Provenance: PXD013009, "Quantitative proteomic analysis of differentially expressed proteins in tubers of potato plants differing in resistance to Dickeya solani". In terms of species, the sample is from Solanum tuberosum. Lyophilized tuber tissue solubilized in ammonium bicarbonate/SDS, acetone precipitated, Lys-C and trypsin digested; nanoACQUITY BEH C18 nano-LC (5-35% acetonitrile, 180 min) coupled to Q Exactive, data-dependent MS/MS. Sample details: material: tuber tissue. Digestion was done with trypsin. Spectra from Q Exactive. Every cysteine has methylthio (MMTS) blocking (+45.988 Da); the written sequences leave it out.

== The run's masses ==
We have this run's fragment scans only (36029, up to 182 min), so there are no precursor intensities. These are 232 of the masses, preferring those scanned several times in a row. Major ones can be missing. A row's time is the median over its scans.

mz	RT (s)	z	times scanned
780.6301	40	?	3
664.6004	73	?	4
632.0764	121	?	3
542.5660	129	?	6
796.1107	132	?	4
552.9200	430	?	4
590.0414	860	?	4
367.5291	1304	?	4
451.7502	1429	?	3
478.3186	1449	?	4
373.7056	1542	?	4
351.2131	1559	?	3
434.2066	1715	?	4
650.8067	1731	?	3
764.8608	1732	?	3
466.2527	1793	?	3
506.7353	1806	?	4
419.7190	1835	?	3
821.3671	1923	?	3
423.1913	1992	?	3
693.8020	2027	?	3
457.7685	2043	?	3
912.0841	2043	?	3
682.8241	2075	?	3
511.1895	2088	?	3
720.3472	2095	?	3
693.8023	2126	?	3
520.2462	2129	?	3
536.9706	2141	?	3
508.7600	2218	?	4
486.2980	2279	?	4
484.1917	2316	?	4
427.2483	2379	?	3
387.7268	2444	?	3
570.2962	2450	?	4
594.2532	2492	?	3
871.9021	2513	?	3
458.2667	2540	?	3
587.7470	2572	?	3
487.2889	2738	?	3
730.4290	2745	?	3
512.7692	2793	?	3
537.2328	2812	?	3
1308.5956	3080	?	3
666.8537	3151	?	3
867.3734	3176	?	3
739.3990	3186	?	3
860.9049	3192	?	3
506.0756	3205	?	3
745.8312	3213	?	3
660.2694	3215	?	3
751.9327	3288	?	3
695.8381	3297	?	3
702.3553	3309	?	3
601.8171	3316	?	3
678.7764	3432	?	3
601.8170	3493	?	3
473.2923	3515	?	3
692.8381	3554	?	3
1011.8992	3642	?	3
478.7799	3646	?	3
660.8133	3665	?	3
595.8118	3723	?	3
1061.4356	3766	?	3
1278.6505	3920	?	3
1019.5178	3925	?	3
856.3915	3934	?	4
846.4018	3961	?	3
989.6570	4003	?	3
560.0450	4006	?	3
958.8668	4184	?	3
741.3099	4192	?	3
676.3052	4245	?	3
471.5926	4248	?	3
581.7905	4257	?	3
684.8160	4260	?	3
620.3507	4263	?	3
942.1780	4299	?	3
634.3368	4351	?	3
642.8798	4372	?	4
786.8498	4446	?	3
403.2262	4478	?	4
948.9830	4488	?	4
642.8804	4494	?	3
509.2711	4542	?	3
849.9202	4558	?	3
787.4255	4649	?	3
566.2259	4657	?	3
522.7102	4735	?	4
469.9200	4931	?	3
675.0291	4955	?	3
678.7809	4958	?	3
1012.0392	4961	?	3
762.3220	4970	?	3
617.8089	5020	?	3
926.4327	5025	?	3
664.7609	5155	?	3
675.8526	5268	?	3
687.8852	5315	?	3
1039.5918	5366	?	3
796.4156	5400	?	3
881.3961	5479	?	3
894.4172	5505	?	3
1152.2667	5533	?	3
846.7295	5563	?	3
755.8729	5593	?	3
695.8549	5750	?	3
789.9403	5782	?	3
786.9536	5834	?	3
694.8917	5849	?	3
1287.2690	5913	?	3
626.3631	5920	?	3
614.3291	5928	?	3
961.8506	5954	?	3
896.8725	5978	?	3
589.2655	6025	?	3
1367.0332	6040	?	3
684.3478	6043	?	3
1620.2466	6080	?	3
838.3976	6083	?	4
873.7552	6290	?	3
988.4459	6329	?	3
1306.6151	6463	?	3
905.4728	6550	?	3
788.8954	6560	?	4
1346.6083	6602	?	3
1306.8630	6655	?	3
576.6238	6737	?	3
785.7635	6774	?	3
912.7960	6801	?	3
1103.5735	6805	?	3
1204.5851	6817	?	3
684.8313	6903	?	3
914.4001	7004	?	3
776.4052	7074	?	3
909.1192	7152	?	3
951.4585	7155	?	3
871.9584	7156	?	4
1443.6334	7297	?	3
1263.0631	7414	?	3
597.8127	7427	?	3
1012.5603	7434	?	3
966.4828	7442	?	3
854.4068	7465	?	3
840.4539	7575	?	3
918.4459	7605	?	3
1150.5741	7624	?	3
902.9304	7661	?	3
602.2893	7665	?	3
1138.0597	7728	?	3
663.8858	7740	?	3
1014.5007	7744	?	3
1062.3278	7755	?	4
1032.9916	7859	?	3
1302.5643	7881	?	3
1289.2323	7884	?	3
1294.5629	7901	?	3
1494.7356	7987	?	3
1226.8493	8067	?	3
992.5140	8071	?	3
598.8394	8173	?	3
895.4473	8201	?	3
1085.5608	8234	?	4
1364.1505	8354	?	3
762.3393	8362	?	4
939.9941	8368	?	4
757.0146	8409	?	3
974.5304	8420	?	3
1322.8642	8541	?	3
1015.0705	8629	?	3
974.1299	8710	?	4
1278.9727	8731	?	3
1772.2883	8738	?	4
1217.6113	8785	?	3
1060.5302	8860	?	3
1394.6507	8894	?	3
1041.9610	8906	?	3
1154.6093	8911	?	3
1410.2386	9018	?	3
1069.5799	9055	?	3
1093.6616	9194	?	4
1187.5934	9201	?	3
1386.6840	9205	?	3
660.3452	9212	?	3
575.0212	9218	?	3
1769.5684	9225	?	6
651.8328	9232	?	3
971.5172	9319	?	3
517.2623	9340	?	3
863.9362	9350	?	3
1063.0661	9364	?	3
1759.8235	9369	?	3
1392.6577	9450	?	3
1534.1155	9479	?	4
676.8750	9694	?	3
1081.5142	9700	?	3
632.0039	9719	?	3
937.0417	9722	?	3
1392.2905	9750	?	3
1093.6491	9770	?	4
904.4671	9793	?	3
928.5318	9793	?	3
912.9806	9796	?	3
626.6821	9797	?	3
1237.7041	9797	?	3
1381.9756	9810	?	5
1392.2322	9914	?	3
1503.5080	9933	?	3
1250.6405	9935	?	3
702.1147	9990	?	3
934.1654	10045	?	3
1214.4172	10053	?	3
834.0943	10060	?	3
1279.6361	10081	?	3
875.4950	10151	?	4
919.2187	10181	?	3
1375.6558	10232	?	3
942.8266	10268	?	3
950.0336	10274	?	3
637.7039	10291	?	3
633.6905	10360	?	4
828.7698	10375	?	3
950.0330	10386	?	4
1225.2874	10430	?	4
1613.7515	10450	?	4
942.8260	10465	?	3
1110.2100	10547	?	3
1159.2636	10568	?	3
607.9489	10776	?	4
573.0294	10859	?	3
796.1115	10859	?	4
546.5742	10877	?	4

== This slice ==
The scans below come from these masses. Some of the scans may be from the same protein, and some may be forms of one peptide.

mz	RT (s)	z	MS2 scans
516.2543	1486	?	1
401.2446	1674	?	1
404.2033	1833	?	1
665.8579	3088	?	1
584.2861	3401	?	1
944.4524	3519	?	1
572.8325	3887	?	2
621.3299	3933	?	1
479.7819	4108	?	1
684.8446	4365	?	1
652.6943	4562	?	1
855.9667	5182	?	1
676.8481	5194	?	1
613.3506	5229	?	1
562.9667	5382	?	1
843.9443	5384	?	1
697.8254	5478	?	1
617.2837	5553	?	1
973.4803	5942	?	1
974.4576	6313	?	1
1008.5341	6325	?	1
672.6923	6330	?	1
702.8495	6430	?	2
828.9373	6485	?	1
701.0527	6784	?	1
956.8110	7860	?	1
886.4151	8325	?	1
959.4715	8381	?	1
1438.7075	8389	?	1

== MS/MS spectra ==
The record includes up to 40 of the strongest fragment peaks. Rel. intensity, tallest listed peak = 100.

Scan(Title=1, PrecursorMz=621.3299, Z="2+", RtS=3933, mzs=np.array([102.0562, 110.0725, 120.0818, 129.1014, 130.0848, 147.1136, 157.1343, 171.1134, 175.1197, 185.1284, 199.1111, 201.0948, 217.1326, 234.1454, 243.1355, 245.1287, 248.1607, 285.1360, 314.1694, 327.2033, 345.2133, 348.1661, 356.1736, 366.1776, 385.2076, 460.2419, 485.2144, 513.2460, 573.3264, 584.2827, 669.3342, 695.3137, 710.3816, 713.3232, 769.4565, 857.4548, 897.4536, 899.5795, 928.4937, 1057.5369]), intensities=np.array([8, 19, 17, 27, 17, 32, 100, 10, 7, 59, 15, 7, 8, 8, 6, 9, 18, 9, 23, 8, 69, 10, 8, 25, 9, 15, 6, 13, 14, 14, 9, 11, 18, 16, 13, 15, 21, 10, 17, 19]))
Peptide: ALEAFHLDPTK
Posterior probability: 99%
Lower-ranked matches: none close
Source protein: Serine hydroxymethyltransferase (KY290_025632, A0ABQ7UW94)
Peak annotations: 157.1343 (a2), 345.2133 (y3), 185.1284 (b2), 147.1136 (y1), 129.1014 (y1-H2O), 366.1776 (internal-HLD), 314.1694 (b3), 897.4536 (b8), 110.0725 (Imm-H), 1057.5369 (y9), 710.3816 (y6), 248.1607 (y2), 130.0848 (y1-NH3), 928.4937 (y8), 120.0818 (Imm-F), 460.2419 (y4), 857.4548 (y7), 573.3264 (y5), 513.2460 (internal-FHLD), 669.3342 (b6), 285.1360 (internal-FH), 385.2076 (b4), 102.0562 (Imm-E), 327.2033 (y3-H2O), 356.1736 (internal-AFH), 485.2144 (internal-EAFH), 243.1355 (internal-LE)

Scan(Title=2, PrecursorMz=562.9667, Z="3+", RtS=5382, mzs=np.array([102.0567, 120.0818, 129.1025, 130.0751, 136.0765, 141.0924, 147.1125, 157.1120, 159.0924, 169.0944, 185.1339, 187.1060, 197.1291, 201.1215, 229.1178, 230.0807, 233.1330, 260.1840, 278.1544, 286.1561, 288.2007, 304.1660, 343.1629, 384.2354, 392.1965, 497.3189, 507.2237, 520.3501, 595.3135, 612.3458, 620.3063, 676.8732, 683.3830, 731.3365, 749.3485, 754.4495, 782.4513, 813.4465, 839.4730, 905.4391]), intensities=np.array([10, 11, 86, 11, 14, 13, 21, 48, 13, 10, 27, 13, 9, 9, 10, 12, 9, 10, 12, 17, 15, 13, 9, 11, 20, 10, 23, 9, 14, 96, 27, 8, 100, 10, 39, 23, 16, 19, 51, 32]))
Peptide: RLNLDAVGVELDNMK
Posterior probability: 99%
Lower-ranked matches: none close
Source protein: Glutathione reductase (KY290_037800, A0ABQ7TX71)
Peak annotations: 683.3830 (b6), 612.3458 (b5), 129.1025 (y1-H2O), 839.4730 (b8), 749.3485 (y6), 905.4391 (y8), 620.3063 (y5), 507.2237 (y4), 147.1125 (y1), 392.1965 (y3), 782.4513 (b7), 595.3135 (b5-NH3), 278.1544 (y2), 384.2354 (b3), 497.3189 (b4), 229.1178 (internal-LD), 731.3365 (y6-H2O), 343.1629 (internal-NLD), 201.1215 (internal-LD-CO)

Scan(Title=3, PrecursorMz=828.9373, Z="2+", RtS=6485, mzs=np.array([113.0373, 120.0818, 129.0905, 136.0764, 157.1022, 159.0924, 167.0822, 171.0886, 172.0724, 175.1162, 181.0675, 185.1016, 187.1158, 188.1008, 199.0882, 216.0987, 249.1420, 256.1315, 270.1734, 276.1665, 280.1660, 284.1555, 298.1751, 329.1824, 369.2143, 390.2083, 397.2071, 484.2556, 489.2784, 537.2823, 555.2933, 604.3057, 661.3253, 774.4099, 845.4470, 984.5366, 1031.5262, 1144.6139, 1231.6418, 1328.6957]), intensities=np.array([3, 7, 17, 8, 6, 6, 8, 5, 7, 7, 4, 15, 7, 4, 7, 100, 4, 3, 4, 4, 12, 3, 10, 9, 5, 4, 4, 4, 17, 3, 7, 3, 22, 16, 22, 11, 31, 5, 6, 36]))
Peptide: TNIPSIWAIGDVTNR
Posterior probability: 99%
Lower-ranked matches: none close
Source protein: Glutathione reductase (KY290_037800, A0ABQ7TX71)
Peak annotations: 216.0987 (b2), 1328.6957 (y12), 1031.5262 (y9), 661.3253 (y6), 845.4470 (y8), 489.2784 (y4), 774.4099 (y7), 280.1660 (internal-IPS-H2O), 298.1751 (internal-IPS), 329.1824 (b3), 175.1162 (y1), 555.2933 (internal-PSIWA), 1231.6418 (y11), 159.0924 (Imm-W), 1144.6139 (y10), 188.1008 (a2), 390.2083 (y3), 484.2556 (internal-PSIW), 604.3057 (y5)

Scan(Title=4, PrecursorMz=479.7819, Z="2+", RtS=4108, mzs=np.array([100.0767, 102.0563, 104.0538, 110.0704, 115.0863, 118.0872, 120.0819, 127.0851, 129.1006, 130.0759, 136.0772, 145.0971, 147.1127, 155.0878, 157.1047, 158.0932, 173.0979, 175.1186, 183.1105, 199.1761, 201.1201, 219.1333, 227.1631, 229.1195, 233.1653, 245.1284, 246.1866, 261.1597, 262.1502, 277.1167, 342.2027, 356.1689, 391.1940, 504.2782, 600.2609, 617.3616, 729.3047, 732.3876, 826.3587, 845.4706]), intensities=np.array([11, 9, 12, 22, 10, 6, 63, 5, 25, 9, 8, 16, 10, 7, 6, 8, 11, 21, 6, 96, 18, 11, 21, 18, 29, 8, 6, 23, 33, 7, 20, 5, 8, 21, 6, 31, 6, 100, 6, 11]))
Peptide: LIDIIESR
Posterior probability: 99%
Lower-ranked matches: none close
Source protein: Ubiquinone biosynthesis protein (KY290_031438, A0ABQ7U9A6)
Peak annotations: 732.3876 (y6), 262.1502 (y2), 617.3616 (y5), 504.2782 (y4), 175.1186 (y1), 342.2027 (b3), 845.4706 (y7), 102.0563 (Imm-E), 391.1940 (y3), 158.0932 (y1-NH3)

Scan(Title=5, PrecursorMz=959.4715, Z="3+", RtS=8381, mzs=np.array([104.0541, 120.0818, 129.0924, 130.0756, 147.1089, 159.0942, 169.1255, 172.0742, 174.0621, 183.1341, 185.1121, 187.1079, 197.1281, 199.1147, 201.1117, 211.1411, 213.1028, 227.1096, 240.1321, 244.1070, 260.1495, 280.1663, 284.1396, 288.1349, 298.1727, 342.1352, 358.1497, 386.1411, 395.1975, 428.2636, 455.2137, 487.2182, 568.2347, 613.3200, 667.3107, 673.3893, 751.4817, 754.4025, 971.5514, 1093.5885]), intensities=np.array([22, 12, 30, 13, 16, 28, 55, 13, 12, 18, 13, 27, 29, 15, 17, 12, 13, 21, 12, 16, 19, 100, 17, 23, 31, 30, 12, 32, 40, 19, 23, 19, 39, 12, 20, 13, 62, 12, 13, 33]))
Peptide: [+42.0106]-MDPVTVWGNEPLSTVDPEIHDLIEK
Posterior probability: 60%
Lower-ranked matches: none close
Source protein: Serine hydroxymethyltransferase (KY290_025632, A0ABQ7UW94), if the peptide is right
Peak annotations: 568.2347 (b5-H2O), 1093.5885 (y9), 386.1411 (b3), 159.0942 (Imm-W), 455.2137 (internal-DPEI), 104.0541 (Imm-M), 667.3107 (b6-H2O), 358.1497 (a3), 754.4025 (y6), 613.3200 (internal-PLSTVD)

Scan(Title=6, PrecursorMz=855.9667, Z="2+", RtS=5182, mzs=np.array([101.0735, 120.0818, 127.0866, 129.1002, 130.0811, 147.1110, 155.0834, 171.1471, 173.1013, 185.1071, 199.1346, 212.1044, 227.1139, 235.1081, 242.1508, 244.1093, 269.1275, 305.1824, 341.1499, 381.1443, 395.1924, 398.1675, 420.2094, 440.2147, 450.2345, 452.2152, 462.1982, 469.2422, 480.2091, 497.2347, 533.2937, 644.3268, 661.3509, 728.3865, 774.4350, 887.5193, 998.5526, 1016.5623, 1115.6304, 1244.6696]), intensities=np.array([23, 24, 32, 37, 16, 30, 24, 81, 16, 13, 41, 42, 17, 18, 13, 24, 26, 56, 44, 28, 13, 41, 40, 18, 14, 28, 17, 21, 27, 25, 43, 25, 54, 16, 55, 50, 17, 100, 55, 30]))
Peptide: VVGPNEVELIQLDGTK
Posterior probability: 99%
Lower-ranked matches: none close
Source protein: Glutathione reductase (KY290_037800, A0ABQ7TX71)
Peak annotations: 1016.5623 (y9), 171.1471 (a2), 305.1824 (y3), 1115.6304 (y10), 774.4350 (y7), 661.3509 (y6), 887.5193 (y8), 533.2937 (y5), 212.1044 (internal-PN), 398.1675 (internal-GPNE), 420.2094 (y4), 127.0866 (internal-GP-CO), 147.1110 (y1), 1244.6696 (y11), 644.3268 (y6-NH3), 155.0834 (internal-GP), 440.2147 (internal-PNEV), 998.5526 (y9-H2O), 728.3865 (y13²⁺), 450.2345 (b5-NH3), 242.1508 (internal-IQ)

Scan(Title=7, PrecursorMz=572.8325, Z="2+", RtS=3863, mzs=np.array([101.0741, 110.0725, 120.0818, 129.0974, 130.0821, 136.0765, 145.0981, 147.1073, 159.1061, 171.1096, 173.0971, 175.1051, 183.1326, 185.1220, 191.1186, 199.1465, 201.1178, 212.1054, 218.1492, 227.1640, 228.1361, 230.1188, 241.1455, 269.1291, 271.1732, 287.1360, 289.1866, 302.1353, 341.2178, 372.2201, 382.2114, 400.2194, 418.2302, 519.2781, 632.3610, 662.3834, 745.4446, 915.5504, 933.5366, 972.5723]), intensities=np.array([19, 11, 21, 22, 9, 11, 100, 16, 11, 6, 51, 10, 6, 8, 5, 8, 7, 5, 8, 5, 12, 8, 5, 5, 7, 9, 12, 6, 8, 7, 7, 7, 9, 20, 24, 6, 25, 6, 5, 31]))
Peptide: TAGGLLLTEAAK
Posterior probability: 99%
Lower-ranked matches: none close
Source protein: Uncharacterized protein (KY290_031459, A0ABQ7U9G4)
Peak annotations: 145.0981 (a2), 972.5723 (y10), 745.4446 (y7), 632.3610 (y6), 519.2781 (y5), 228.1361 (internal-GGL), 289.1866 (y3), 287.1360 (b4), 418.2302 (y4), 218.1492 (y2), 341.2178 (internal-GGLL), 382.2114 (b5-H2O), 400.2194 (b5), 302.1353 (internal-TEA), 915.5504 (y9), 212.1054 (b3-H2O)

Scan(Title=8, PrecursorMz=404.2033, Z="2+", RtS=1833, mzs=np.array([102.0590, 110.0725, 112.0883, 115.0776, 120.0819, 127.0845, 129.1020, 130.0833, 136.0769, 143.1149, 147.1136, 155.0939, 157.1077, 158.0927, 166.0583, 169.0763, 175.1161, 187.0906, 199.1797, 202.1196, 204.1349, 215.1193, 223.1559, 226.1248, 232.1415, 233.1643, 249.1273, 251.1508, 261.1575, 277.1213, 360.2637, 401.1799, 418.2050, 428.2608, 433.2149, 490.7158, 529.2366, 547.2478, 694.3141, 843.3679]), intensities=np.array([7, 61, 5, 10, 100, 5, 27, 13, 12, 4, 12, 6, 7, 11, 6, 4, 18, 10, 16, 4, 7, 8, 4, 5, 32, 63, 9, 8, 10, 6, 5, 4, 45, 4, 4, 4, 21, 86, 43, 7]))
Peptide: LFEGEGR
Posterior probability: 99%
Lower-ranked matches: none close
Source protein: Glutathione reductase (KY290_037800, A0ABQ7TX71)
Peak annotations: 120.0819 (Imm-F), 547.2478 (y5), 233.1643 (a2), 418.2050 (y4), 694.3141 (y6), 232.1415 (y2), 529.2366 (y5-H2O), 175.1161 (y1), 158.0927 (y1-NH3), 261.1575 (b2), 157.1077 (y1-H2O), 112.0883 (Imm-R-NH3), 401.1799 (y4-NH3)

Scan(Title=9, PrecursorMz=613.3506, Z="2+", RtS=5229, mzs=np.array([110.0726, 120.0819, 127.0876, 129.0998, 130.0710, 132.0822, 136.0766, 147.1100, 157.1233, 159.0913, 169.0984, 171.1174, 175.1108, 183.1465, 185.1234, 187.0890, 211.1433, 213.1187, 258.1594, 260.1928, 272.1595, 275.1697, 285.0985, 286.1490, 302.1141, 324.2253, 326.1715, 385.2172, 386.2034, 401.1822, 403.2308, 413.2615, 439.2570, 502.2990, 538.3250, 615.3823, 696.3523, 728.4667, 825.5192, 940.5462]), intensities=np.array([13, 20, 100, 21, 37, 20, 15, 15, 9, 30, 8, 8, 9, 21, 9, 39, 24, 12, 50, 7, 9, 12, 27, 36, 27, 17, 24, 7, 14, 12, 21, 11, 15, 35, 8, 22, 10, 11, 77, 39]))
Peptide: VWDPLIVQGAK
Posterior probability: 99%
Lower-ranked matches: none close
Source protein: Proline iminopeptidase (LOC102585658, M0ZGA7)
Peak annotations: 825.5192 (y8), 258.1594 (a2), 940.5462 (y9), 502.2990 (y5), 159.0913 (Imm-W), 326.1715 (internal-DPL), 615.3823 (y6), 403.2308 (y4), 324.2253 (internal-PLI), 439.2570 (internal-DPLI), 386.2034 (y4-NH3), 401.1822 (b3), 275.1697 (y3), 728.4667 (y7), 413.2615 (y8²⁺), 385.2172 (y4-H2O)

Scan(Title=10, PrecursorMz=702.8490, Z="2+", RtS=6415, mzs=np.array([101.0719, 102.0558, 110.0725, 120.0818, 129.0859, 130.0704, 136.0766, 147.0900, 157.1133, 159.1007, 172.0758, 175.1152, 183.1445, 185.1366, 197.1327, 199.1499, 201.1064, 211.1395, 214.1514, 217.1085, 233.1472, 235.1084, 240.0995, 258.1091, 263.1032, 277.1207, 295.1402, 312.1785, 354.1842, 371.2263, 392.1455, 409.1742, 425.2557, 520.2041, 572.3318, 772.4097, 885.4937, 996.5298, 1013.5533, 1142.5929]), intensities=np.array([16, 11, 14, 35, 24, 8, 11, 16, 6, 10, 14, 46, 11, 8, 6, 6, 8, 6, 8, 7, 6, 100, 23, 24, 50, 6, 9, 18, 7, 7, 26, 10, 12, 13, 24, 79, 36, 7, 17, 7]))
Peptide: DFEQIAEFLHR
Posterior probability: 99%
Lower-ranked matches: none close
Source protein: Serine hydroxymethyltransferase (KY290_025632, A0ABQ7UW94)
Peak annotations: 235.1084 (a2), 772.4097 (y6), 263.1032 (b2), 885.4937 (y7), 120.0818 (Imm-F), 392.1455 (b3), 258.1091 (internal-EQ), 572.3318 (y4), 240.0995 (internal-EQ-H2O), 312.1785 (y2), 1013.5533 (y8), 101.0719 (Imm-Q), 110.0725 (Imm-H), 520.2041 (b4), 102.0558 (Imm-E), 1142.5929 (y9), 996.5298 (y8-NH3), 277.1207 (internal-FE)

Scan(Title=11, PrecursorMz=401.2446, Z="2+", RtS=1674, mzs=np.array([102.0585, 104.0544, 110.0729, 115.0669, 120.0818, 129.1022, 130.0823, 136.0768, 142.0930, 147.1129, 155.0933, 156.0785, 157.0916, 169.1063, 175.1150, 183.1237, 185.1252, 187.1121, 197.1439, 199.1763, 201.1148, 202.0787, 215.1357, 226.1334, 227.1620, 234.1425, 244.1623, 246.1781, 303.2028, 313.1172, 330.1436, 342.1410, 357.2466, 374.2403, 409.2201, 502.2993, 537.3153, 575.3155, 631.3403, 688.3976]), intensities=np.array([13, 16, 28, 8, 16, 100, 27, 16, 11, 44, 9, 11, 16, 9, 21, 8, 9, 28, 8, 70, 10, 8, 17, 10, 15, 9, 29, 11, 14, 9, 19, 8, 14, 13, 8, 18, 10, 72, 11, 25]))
Peptide: LLSNAGVK
Posterior probability: 99%
Lower-ranked matches: none close
Source protein: Glutathione reductase (KY290_037800, A0ABQ7TX71)
Peak annotations: 129.1022 (y1-H2O), 575.3155 (y6), 147.1129 (y1), 688.3976 (y7), 330.1436 (internal-SNAG), 303.2028 (y3), 374.2403 (y4), 246.1781 (y2)

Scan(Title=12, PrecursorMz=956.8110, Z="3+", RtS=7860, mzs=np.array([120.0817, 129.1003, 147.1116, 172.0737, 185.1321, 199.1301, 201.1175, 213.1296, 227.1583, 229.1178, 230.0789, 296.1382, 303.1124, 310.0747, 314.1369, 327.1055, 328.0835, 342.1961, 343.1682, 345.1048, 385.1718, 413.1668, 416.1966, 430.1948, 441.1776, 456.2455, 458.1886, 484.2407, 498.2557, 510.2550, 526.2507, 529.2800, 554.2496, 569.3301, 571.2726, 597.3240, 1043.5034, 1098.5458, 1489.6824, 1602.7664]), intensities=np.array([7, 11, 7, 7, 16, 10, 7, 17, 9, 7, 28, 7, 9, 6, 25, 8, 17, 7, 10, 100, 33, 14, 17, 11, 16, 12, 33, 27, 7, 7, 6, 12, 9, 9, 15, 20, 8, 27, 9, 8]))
Peptide: DNDLLVLPTDAVLFEDPSFKEYAEK
Posterior probability: 90%
Lower-ranked matches: none close
Source protein: Plant heme peroxidase family profile domain-containing protein (KY290_030110, A0ABQ7UPQ6)
Peak annotations: 345.1048 (b3), 385.1718 (internal-PTDA), 458.1886 (b4), 230.0789 (b2), 1098.5458 (y9), 484.2407 (internal-PTDAV), 314.1369 (internal-PTD), 597.3240 (internal-PTDAVL), 571.2726 (b5), 456.2455 (internal-NDLL), 430.1948 (a4), 554.2496 (b5-NH3), 1489.6824 (y12), 1043.5034 (y18²⁺), 1602.7664 (y13), 510.2550 (y4), 229.1178 (internal-DL), 147.1116 (y1), 120.0817 (Imm-F)

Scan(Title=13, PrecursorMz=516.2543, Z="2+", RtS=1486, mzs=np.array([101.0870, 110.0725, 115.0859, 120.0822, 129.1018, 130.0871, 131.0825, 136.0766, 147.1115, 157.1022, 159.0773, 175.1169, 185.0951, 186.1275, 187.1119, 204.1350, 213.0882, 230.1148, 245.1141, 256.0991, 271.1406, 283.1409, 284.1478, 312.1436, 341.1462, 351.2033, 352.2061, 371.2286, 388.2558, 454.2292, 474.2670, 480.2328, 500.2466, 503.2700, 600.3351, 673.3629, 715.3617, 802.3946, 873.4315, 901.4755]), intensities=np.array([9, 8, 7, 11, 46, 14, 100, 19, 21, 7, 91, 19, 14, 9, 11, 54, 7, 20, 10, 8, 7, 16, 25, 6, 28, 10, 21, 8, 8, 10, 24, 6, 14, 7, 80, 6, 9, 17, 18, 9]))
Peptide: SAASDPDQLK
Posterior probability: 99%
Lower-ranked matches: none close
Source protein: Plant heme peroxidase family profile domain-containing protein (KY290_030110, A0ABQ7UPQ6)
Peak annotations: 131.0825 (a2), 159.0773 (b2), 600.3351 (y5), 129.1018 (y1-H2O), 341.1462 (internal-PDQ), 147.1115 (y1), 230.1148 (b3), 873.4315 (y8), 802.3946 (y7), 130.0871 (y1-NH3), 454.2292 (internal-PDQL), 715.3617 (y6), 371.2286 (y3-NH3), 388.2558 (y3), 213.0882 (internal-DP)

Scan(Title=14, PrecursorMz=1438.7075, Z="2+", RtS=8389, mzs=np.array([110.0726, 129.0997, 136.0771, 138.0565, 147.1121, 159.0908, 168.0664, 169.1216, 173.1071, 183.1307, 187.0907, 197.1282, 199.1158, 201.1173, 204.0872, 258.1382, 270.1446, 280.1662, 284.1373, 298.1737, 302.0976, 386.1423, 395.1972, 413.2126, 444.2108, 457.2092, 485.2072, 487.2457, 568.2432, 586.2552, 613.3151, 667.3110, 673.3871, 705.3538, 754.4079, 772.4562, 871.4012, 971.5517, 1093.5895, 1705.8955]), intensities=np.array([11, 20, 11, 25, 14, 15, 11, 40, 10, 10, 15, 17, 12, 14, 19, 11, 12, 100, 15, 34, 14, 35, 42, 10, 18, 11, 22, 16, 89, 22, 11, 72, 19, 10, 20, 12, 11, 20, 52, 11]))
Peptide: [+42.0106]-MDPVTVWGNEPLSTVDPEIHDLIEK
Posterior probability: 90%
Lower-ranked matches: none close
Source protein: Serine hydroxymethyltransferase (KY290_025632, A0ABQ7UW94)
Peak annotations: 280.1662 (internal-PVT-H2O), 568.2432 (b5-H2O), 667.3110 (b6-H2O), 1093.5895 (y9), 386.1423 (b3), 298.1737 (internal-PVT), 586.2552 (b5), 485.2072 (b4), 754.4079 (y6), 159.0908 (Imm-W), 147.1121 (y1), 613.3151 (internal-PLSTVD), 457.2092 (a4), 1705.8955 (y15), 110.0726 (Imm-H), 871.4012 (b7), 705.3538 (internal-PEIHDL)

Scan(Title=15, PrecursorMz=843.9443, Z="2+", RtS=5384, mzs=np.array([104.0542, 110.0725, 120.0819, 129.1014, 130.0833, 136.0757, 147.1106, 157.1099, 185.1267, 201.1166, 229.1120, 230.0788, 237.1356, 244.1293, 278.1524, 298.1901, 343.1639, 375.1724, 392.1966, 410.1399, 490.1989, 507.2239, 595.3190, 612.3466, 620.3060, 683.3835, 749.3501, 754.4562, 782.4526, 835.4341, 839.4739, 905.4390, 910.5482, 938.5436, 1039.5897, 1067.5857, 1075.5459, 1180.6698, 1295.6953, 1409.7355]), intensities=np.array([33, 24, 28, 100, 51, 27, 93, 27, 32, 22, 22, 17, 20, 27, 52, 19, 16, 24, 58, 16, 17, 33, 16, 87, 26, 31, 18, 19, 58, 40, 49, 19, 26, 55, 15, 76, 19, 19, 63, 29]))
The same neutral mass as scan 2, at another charge and at about the same time. The peaks in common include scan 2's b8, y1, y2, y3, y4, y5, y6 and y8.
Peptide: RLNLDAVGVELDNMK
Posterior probability: 99%
Lower-ranked matches: none close
Source protein: Glutathione reductase (KY290_037800, A0ABQ7TX71)
Peak annotations: 129.1014 (y1-H2O), 147.1106 (y1), 612.3466 (b5), 1067.5857 (b10), 1295.6953 (b12), 392.1966 (y3), 782.4526 (b7), 938.5436 (b9), 278.1524 (y2), 839.4739 (b8), 835.4341 (parent-NH3²⁺), 507.2239 (y4), 104.0542 (Imm-M), 683.3835 (b6), 1409.7355 (b13), 910.5482 (a9), 620.3060 (y5), 375.1724 (y3-NH3), 754.4562 (a7), 1075.5459 (y10), 1180.6698 (b11), 905.4390 (y8), 749.3501 (y6), 490.1989 (y4-NH3), 230.0788 (internal-DN), 343.1639 (internal-NLD), 595.3190 (b5-NH3), 1039.5897 (a10)

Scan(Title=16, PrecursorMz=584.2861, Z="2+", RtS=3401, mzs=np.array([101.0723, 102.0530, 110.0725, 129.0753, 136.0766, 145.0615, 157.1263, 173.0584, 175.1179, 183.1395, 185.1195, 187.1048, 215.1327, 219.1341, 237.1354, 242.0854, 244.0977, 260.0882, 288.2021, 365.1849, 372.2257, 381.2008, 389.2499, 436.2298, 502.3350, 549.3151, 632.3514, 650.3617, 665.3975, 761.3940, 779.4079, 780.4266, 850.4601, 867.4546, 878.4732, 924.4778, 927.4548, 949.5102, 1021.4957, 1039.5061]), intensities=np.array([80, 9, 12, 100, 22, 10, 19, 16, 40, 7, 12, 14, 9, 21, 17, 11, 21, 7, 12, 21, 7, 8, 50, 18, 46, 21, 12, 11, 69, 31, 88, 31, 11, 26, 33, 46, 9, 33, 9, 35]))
Peptide: GADGSDYITLR
Posterior probability: 99%
Lower-ranked matches: none close
Source protein: Uncharacterized protein (KY290_031459, A0ABQ7U9G4)
Peak annotations: 101.0723 (a2), 665.3975 (y5), 389.2499 (y3), 502.3350 (y4), 924.4778 (y8), 175.1179 (y1), 1039.5061 (y9), 780.4266 (y6), 867.4546 (y7), 136.0766 (Imm-Y), 288.2021 (y2), 145.0615 (internal-GS), 1021.4957 (y9-H2O), 260.0882 (internal-DGS), 372.2257 (y3-NH3)

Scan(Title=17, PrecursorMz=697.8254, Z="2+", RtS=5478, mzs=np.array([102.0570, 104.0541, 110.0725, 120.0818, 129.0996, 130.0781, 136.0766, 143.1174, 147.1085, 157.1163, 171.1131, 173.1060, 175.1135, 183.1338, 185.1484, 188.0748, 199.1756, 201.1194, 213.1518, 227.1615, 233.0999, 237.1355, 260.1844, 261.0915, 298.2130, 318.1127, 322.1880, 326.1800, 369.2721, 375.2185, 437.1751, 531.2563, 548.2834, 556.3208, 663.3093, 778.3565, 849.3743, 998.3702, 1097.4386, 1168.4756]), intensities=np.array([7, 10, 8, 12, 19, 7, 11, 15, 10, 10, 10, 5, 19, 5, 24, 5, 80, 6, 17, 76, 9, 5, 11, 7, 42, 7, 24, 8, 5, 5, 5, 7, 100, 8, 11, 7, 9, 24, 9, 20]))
Peptide: IIAVCADDPEFR
Posterior probability: 99%
Lower-ranked matches: none close
Source protein: a variant or close relative of Soluble inorganic pyrophosphatase PPA1 (PPA1, Q43187)
Peak annotations: 548.2834 (y4), 298.2130 (b3), 998.3702 (y8), 322.1880 (y2), 1168.4756 (y10), 120.0818 (Imm-F), 663.3093 (y5), 849.3743 (y7), 1097.4386 (y9), 531.2563 (y4-NH3)

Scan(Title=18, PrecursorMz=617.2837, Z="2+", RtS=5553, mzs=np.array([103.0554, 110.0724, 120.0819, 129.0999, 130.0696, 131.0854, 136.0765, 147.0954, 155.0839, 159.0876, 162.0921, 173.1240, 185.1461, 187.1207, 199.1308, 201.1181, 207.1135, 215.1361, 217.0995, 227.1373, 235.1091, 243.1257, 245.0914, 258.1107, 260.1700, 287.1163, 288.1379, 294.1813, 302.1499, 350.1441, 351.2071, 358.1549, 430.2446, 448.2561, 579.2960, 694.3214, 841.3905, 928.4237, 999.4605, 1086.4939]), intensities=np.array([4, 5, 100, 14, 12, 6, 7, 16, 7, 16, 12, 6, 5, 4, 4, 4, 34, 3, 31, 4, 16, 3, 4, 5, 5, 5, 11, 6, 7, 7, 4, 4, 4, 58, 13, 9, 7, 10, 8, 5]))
Peptide: FSASFDMPGFK
Posterior probability: 99%
Lower-ranked matches: none close
Source protein: Serine hydroxymethyltransferase (KY290_025632, A0ABQ7UW94)
Peak annotations: 120.0819 (Imm-F), 448.2561 (y4), 207.1135 (a2), 217.0995 (b2-H2O), 235.1091 (b2), 579.2960 (y5), 288.1379 (b3-H2O), 928.4237 (y8), 694.3214 (y6), 999.4605 (y9), 841.3905 (y7), 302.1499 (internal-PGF), 294.1813 (y2), 1086.4939 (y10), 351.2071 (y3), 430.2446 (y4-H2O)

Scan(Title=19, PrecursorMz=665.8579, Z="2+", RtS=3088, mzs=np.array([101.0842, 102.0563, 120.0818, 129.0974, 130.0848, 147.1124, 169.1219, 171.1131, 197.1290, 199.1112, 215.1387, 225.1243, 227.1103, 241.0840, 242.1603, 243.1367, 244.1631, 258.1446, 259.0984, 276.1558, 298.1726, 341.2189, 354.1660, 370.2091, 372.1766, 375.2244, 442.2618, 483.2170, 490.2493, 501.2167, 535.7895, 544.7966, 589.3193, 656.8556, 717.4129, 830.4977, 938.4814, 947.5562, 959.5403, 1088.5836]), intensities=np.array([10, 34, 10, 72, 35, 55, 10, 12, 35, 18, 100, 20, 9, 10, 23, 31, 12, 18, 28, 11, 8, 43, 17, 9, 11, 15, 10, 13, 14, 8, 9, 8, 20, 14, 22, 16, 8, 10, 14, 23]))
Peptide: EIEELKVDVEK
Posterior probability: 99%
Lower-ranked matches: none close
Source protein: Serine hydroxymethyltransferase (KY290_025632, A0ABQ7UW94)
Peak annotations: 215.1387 (a2), 147.1124 (y1), 130.0848 (y1-NH3), 102.0563 (a1), 243.1367 (b2), 1088.5836 (y9), 717.4129 (y6), 589.3193 (y5), 225.1243 (b2-H2O), 258.1446 (y2-H2O), 354.1660 (b3-H2O), 830.4977 (y7), 375.2244 (y3), 490.2493 (y4), 959.5403 (y8), 656.8556 (parent-H2O²⁺), 276.1558 (y2), 372.1766 (b3), 535.7895 (y9-H2O²⁺), 501.2167 (b4), 544.7966 (y9²⁺), 938.4814 (b8-H2O)

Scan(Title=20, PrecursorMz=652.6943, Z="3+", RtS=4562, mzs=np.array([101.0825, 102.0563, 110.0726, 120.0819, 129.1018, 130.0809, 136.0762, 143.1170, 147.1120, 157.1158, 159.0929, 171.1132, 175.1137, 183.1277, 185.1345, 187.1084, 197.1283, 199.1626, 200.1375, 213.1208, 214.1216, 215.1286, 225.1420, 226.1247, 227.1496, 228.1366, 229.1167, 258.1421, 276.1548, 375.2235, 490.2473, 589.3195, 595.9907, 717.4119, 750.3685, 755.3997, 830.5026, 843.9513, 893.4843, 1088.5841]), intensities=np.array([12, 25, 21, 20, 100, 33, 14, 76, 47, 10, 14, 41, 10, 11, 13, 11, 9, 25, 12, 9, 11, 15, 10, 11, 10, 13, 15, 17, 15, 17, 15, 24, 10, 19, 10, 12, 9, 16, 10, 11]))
Relative to scan 19, the neutral mass is about 625.36 Da heavier. Recurring here: scan 19's y1, y2, y3, y4, y5, y6, y7 and y9.
Peptide: GLVNNKEIEELKVDVEK
Posterior probability: 99%
Lower-ranked matches: none close
Source protein: Serine hydroxymethyltransferase (KY290_025632, A0ABQ7UW94)
Peak annotations: 129.1018 (y1-H2O), 143.1170 (a2), 147.1120 (y1), 171.1132 (b2), 102.0563 (Imm-E), 589.3195 (y5), 717.4119 (y6), 258.1421 (y2-H2O), 375.2235 (y3), 843.9513 (y14²⁺), 276.1548 (y2), 229.1167 (internal-VE), 490.2473 (y4), 755.3997 (b7), 1088.5841 (y9), 893.4843 (y15²⁺), 595.9907 (y15³⁺), 830.5026 (y7)

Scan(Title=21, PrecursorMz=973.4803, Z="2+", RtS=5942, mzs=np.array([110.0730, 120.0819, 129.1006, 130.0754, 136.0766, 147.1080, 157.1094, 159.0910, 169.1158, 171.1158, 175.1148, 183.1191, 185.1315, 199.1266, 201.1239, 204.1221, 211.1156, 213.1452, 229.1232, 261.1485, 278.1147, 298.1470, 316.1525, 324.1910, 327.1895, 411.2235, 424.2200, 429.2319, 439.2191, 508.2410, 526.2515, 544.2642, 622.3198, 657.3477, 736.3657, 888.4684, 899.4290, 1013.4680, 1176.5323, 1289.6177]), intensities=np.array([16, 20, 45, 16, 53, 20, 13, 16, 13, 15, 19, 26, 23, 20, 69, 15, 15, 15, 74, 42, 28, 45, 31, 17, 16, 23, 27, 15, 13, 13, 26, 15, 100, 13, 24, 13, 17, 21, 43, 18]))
Peptide: EVLDSLIYNYNPTYGGK
Posterior probability: 99%
Lower-ranked matches: none close
Source protein: folate gamma-glutamyl hydrolase (KY290_032190, A0ABQ7UD74)
Peak annotations: 622.3198 (y6), 201.1239 (a2), 136.0766 (Imm-Y), 1176.5323 (y10), 316.1525 (internal-LDS), 278.1147 (internal-YN), 424.2200 (y4), 526.2515 (b5-H2O), 736.3657 (y7), 1013.4680 (y9), 1289.6177 (y11), 324.1910 (b3-H2O), 899.4290 (y8), 429.2319 (internal-LDSL), 544.2642 (b5), 508.2410 (y5-NH3), 439.2191 (b4-H2O), 657.3477 (b6)

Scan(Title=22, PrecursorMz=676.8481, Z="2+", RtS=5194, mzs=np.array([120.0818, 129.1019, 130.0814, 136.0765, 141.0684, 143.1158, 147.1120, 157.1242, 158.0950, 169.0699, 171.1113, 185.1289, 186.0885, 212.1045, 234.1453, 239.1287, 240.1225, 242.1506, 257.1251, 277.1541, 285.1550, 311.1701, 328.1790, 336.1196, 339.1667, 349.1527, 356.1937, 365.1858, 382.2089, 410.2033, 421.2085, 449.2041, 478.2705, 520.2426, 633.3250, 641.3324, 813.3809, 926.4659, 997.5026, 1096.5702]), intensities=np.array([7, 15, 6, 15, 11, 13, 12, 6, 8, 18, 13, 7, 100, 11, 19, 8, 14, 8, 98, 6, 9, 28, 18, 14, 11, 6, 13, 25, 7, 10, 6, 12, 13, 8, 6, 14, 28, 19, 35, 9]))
Peptide: ANAVALGDYLMSK
Posterior probability: 99%
Lower-ranked matches: none close
Source protein: Serine hydroxymethyltransferase (KY290_025632, A0ABQ7UW94)
Peak annotations: 186.0885 (b2), 257.1251 (b3), 997.5026 (y9), 813.3809 (y7), 365.1858 (y3), 234.1453 (y2), 926.4659 (y8), 129.1019 (y1-H2O), 136.0765 (Imm-Y), 336.1196 (internal-GDY), 641.3324 (y5), 171.1113 (internal-AV), 478.2705 (y4), 356.1937 (b4), 449.2041 (internal-LGDY), 147.1120 (y1), 339.1667 (b4-NH3), 410.2033 (b5-NH3), 1096.5702 (y10), 285.1550 (internal-NAV), 158.0950 (a2), 242.1506 (internal-AVA), 185.1289 (internal-AL), 277.1541 (internal-YL)

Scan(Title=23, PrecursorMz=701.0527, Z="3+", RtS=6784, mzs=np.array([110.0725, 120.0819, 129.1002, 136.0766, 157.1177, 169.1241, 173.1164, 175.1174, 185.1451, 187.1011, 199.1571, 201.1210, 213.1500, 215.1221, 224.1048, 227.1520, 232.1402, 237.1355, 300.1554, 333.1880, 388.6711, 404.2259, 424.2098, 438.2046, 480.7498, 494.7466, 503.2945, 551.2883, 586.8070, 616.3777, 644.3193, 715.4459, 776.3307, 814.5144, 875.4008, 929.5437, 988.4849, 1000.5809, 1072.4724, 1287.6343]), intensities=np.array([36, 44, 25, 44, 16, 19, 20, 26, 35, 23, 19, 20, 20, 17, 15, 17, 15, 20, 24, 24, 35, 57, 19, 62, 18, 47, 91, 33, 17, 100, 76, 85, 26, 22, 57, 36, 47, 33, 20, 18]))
Peptide: VHTDHGEVILADVVLVATGR
Posterior probability: 99%
Lower-ranked matches: none close
Source protein: Glutathione reductase (KY290_037800, A0ABQ7TX71)
Peak annotations: 616.3777 (y6), 503.2945 (y5), 715.4459 (y7), 644.3193 (b12²⁺), 438.2046 (b8²⁺), 875.4008 (b8), 404.2259 (y4), 988.4849 (b9), 494.7466 (b9²⁺), 929.5437 (y9), 110.0725 (Imm-H), 388.6711 (b7²⁺), 551.2883 (b10²⁺), 1000.5809 (y10), 776.3307 (b7), 175.1174 (y1), 300.1554 (internal-LAD), 333.1880 (y3), 814.5144 (y8), 237.1355 (b2), 1287.6343 (b12), 586.8070 (b11²⁺), 232.1402 (y2)

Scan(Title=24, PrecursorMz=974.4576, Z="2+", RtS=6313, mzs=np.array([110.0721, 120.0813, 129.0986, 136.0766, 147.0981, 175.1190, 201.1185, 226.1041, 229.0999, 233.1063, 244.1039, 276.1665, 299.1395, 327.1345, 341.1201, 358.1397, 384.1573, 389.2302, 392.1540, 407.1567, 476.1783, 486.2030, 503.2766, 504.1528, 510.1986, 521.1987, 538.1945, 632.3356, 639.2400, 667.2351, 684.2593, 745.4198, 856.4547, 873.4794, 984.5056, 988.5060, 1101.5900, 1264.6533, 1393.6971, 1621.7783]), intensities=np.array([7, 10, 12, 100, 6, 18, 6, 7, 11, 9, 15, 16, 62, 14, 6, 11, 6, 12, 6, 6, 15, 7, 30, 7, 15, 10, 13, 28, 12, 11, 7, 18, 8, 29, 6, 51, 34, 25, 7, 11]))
Peptide: YYGGNEYIDQIENLTR
Posterior probability: 99%
Lower-ranked matches: none close
Source protein: Serine hydroxymethyltransferase (KY290_025632, A0ABQ7UW94)
Peak annotations: 136.0766 (Imm-Y), 299.1395 (a2), 988.5060 (y8), 1101.5900 (y9), 873.4794 (y7), 632.3356 (y5), 1264.6533 (y10), 175.1190 (y1), 745.4198 (y6), 276.1665 (y2), 327.1345 (b2), 538.1945 (b5-NH3), 667.2351 (b6-NH3), 1621.7783 (y14), 856.4547 (y7-NH3), 1393.6971 (y11), 684.2593 (b6), 407.1567 (internal-NEY), 392.1540 (internal-YGGN), 384.1573 (b3)

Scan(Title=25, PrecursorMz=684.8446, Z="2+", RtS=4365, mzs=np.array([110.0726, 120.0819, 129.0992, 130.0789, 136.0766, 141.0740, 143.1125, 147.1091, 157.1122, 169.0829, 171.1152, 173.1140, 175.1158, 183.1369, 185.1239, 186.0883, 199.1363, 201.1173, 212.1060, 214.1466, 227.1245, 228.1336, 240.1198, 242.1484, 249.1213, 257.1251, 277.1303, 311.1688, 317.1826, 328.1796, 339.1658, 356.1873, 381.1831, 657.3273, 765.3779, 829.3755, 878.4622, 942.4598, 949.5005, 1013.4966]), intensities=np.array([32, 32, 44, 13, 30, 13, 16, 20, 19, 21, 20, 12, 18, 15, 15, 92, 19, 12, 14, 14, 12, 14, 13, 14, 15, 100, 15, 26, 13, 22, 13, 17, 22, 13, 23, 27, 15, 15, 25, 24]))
Relative to scan 22, the neutral mass is about 15.99 Da heavier. The peaks in common include that scan's b2 and b3. Shifted by that mass: that scan's y3 to 381.1831, y5 to 657.3273, y7 to 829.3755, y8 to 942.4598, y9 to 1013.4966.
Peptide: ANAVALGDYLM[+15.9949]SK
Posterior probability: 99%
Lower-ranked matches: none close
Source protein: Serine hydroxymethyltransferase (KY290_025632, A0ABQ7UW94)
Peak annotations: 257.1251 (b3), 186.0883 (b2), 136.0766 (Imm-Y), 829.3755 (y7), 949.5005 (y9-CH4SO), 1013.4966 (y9), 765.3779 (y7-CH4SO), 381.1831 (y3), 878.4622 (y8-CH4SO), 942.4598 (y8), 242.1484 (internal-AVA), 339.1658 (b4-NH3), 317.1826 (y3-CH4SO), 657.3273 (y5)

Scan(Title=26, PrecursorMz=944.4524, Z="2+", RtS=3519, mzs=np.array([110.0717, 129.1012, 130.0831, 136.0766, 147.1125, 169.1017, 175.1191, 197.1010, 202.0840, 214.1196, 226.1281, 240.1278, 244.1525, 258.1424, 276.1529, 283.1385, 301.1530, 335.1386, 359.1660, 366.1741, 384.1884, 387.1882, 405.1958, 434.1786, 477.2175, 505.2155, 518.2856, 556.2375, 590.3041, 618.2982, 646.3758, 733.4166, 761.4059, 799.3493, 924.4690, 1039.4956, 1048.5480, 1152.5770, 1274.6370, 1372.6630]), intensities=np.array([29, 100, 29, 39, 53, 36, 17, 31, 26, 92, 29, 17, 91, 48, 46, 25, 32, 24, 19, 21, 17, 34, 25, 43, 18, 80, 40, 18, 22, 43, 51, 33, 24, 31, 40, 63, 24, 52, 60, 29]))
Peptide: VNSTNGYIDYDKLEEK
Posterior probability: 99%
Lower-ranked matches: none close
Source protein: Serine hydroxymethyltransferase (KY290_025632, A0ABQ7UW94)
Peak annotations: 129.1012 (y1-H2O), 214.1196 (b2), 1039.4956 (y8), 147.1125 (y1), 1152.5770 (y9), 646.3758 (y5), 258.1424 (y2-H2O), 276.1529 (y2), 924.4690 (y7), 518.2856 (y4), 136.0766 (Imm-Y), 387.1882 (y3-H2O), 301.1530 (b3), 1372.6630 (y11), 202.0840 (internal-NS), 405.1958 (y3), 283.1385 (b3-H2O), 761.4059 (y6), 556.2375 (b6-NH3), 384.1884 (b4-H2O)

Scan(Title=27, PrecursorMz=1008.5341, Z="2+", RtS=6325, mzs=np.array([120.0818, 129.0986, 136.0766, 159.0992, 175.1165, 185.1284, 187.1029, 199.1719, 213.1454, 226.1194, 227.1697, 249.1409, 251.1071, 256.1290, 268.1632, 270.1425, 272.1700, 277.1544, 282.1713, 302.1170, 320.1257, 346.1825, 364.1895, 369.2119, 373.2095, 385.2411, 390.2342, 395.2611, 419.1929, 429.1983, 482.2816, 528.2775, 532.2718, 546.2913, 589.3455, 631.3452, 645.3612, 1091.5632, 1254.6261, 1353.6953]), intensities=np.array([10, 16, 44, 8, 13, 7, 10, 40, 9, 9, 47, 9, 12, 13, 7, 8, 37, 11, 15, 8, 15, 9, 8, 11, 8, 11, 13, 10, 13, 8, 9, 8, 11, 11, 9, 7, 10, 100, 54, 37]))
Peptide: ILYSSVVYPQNYGFIPR
Posterior probability: 90%
Lower-ranked matches: none close
Source protein: Soluble inorganic pyrophosphatase PPA1 (PPA1, Q43187)
Peak annotations: 1091.5632 (y9), 1254.6261 (y10), 136.0766 (Imm-Y), 1353.6953 (y11), 272.1700 (y2), 175.1165 (y1), 390.2342 (b3), 277.1544 (internal-LY), 546.2913 (y9²⁺), 120.0818 (Imm-F), 645.3612 (b6-H2O), 226.1194 (internal-PQ), 589.3455 (y5), 373.2095 (internal-SSVV), 364.1895 (internal-LYS)

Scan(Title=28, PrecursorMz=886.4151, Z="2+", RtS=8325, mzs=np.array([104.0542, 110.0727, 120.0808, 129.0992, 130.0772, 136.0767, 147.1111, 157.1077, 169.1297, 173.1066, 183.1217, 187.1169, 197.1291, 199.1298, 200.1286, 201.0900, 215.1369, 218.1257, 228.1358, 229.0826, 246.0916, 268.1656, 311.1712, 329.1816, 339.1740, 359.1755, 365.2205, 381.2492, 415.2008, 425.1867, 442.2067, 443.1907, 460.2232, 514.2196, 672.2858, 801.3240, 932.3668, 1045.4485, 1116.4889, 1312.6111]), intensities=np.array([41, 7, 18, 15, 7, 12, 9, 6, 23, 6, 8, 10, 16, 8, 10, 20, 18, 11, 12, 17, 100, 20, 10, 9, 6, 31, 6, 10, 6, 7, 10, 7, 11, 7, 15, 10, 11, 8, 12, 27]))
Peptide: MNLTPVALMEGTCFAK
Posterior probability: 99%
Lower-ranked matches: none close
Source protein: Glutathione reductase (KY290_037800, A0ABQ7TX71)
Peak annotations: 246.0916 (b2), 104.0542 (Imm-M), 359.1755 (b3), 1312.6111 (y12), 268.1656 (internal-PVA), 120.0808 (Imm-F), 197.1291 (internal-PV), 672.2858 (y6), 1116.4889 (y10), 228.1358 (internal-NL), 460.2232 (b4), 932.3668 (y8), 311.1712 (internal-NLT-H2O), 442.2067 (b4-H2O), 381.2492 (internal-PVAL), 801.3240 (y7), 147.1111 (y1), 329.1816 (internal-NLT), 1045.4485 (y9), 514.2196 (y4), 443.1907 (b4-NH3), 365.2205 (y3)

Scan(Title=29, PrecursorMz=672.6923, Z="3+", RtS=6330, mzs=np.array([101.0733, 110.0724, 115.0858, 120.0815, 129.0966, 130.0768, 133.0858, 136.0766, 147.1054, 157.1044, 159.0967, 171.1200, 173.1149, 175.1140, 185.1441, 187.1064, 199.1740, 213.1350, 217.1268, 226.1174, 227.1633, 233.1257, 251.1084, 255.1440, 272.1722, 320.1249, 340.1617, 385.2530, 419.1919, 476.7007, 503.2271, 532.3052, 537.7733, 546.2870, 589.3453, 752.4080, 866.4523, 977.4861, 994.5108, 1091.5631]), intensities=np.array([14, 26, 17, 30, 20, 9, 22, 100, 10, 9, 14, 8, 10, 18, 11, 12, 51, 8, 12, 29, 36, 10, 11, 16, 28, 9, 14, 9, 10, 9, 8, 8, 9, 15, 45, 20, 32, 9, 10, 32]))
The same neutral mass as scan 27, in a different charge state and at about the same time. Recurring here: that scan's y2, y5, y9 and y9²⁺.
Peptide: ILYSSVVYPQNYGFIPR
Posterior probability: 90%
Lower-ranked matches: none close
Source protein: Soluble inorganic pyrophosphatase PPA1 (PPA1, Q43187)
Peak annotations: 136.0766 (Imm-Y), 589.3453 (y5), 866.4523 (y7), 1091.5631 (y9), 120.0815 (Imm-F), 226.1174 (internal-PQ), 272.1722 (y2), 752.4080 (y6), 255.1440 (y2-NH3), 546.2870 (y9²⁺), 340.1617 (internal-PQN), 187.1064 (internal-SV), 994.5108 (y8), 977.4861 (y8-NH3), 537.7733 (y9-NH3²⁺), 385.2530 (y3), 503.2271 (internal-YPQN)

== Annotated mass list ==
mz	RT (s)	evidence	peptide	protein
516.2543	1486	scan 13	SAASDPDQLK	Plant heme peroxidase family profile domain-containing protein (A0ABQ7UPQ6)
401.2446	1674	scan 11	LLSNAGVK	Glutathione reductase (A0ABQ7TX71)
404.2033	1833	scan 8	LFEGEGR	Glutathione reductase (A0ABQ7TX71)
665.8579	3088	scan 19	EIEELKVDVEK	Serine hydroxymethyltransferase (A0ABQ7UW94)
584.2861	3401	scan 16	GADGSDYITLR	Uncharacterized protein (A0ABQ7U9G4)
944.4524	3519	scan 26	VNSTNGYIDYDKLEEK	Serine hydroxymethyltransferase (A0ABQ7UW94)
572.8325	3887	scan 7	TAGGLLLTEAAK	Uncharacterized protein (A0ABQ7U9G4)
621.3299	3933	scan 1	ALEAFHLDPTK	Serine hydroxymethyltransferase (A0ABQ7UW94)
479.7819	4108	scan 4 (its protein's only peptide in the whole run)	LIDIIESR	Ubiquinone biosynthesis protein (A0ABQ7U9A6) (rests on one peptide)
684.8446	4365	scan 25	ANAVALGDYLM[+15.9949]SK	Serine hydroxymethyltransferase (A0ABQ7UW94)
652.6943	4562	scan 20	GLVNNKEIEELKVDVEK	Serine hydroxymethyltransferase (A0ABQ7UW94)
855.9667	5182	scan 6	VVGPNEVELIQLDGTK	Glutathione reductase (A0ABQ7TX71)
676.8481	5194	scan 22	ANAVALGDYLMSK	Serine hydroxymethyltransferase (A0ABQ7UW94)
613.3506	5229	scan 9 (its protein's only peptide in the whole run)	VWDPLIVQGAK	Proline iminopeptidase (M0ZGA7) (rests on one peptide)
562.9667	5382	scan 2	RLNLDAVGVELDNMK	Glutathione reductase (A0ABQ7TX71)
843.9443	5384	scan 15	RLNLDAVGVELDNMK	Glutathione reductase (A0ABQ7TX71)
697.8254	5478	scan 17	IIAVCADDPEFR	a variant or close relative of PPA1
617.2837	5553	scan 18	FSASFDMPGFK	Serine hydroxymethyltransferase (A0ABQ7UW94)
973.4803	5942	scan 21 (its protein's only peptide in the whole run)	EVLDSLIYNYNPTYGGK	folate gamma-glutamyl hydrolase (A0ABQ7UD74) (rests on one peptide)
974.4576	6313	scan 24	YYGGNEYIDQIENLTR	Serine hydroxymethyltransferase (A0ABQ7UW94)
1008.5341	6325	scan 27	ILYSSVVYPQNYGFIPR	PPA1
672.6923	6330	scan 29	ILYSSVVYPQNYGFIPR	PPA1
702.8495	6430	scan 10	DFEQIAEFLHR	Serine hydroxymethyltransferase (A0ABQ7UW94)
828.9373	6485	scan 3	TNIPSIWAIGDVTNR	Glutathione reductase (A0ABQ7TX71)
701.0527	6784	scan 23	VHTDHGEVILADVVLVATGR	Glutathione reductase (A0ABQ7TX71)
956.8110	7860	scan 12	DNDLLVLPTDAVLFEDPSFKEYAEK	Plant heme peroxidase family profile domain-containing protein (A0ABQ7UPQ6)
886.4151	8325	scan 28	MNLTPVALMEGTCFAK	Glutathione reductase (A0ABQ7TX71)
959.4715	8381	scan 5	[+42.0106]-MDPVTVWGNEPLSTVDPEIHDLIEK (uncertain)	Serine hydroxymethyltransferase (A0ABQ7UW94), if the peptide is right
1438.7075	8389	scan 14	[+42.0106]-MDPVTVWGNEPLSTVDPEIHDLIEK	Serine hydroxymethyltransferase (A0ABQ7UW94)

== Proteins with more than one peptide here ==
- Scans 1, 10, 14, 18, 19, 20, 22, 24, 25 and 26: 9 peptides of Serine hydroxymethyltransferase (KY290_025632, A0ABQ7UW94). These scans cover residues 1-25, 68-83, 86-96, 161-176, 320-332, 404-414 and 436-463 of its 471 residues. Scan 5 may belong here too.
- Scans 2, 3, 6, 8, 11, 15, 23 and 28: 7 peptides of Glutathione reductase (KY290_037800, A0ABQ7TX71). These scans cover residues 130-160, 276-295, 301-315 and 325-355 of its 495 residues.
- Scans 7 and 16: 2 peptides of Uncharacterized protein (KY290_031459, A0ABQ7U9G4). These scans cover residues 178-189 and 234-244 of its 253 residues.
- Scans 12 and 13: 2 peptides of Plant heme peroxidase family profile domain-containing protein (KY290_030110, A0ABQ7UPQ6). These scans cover residues 72-81 and 287-311 of its 399 residues.
- Scans 17, 27 and 29: 2 peptides of Soluble inorganic pyrophosphatase PPA1 (PPA1, Q43187) or of its close relatives.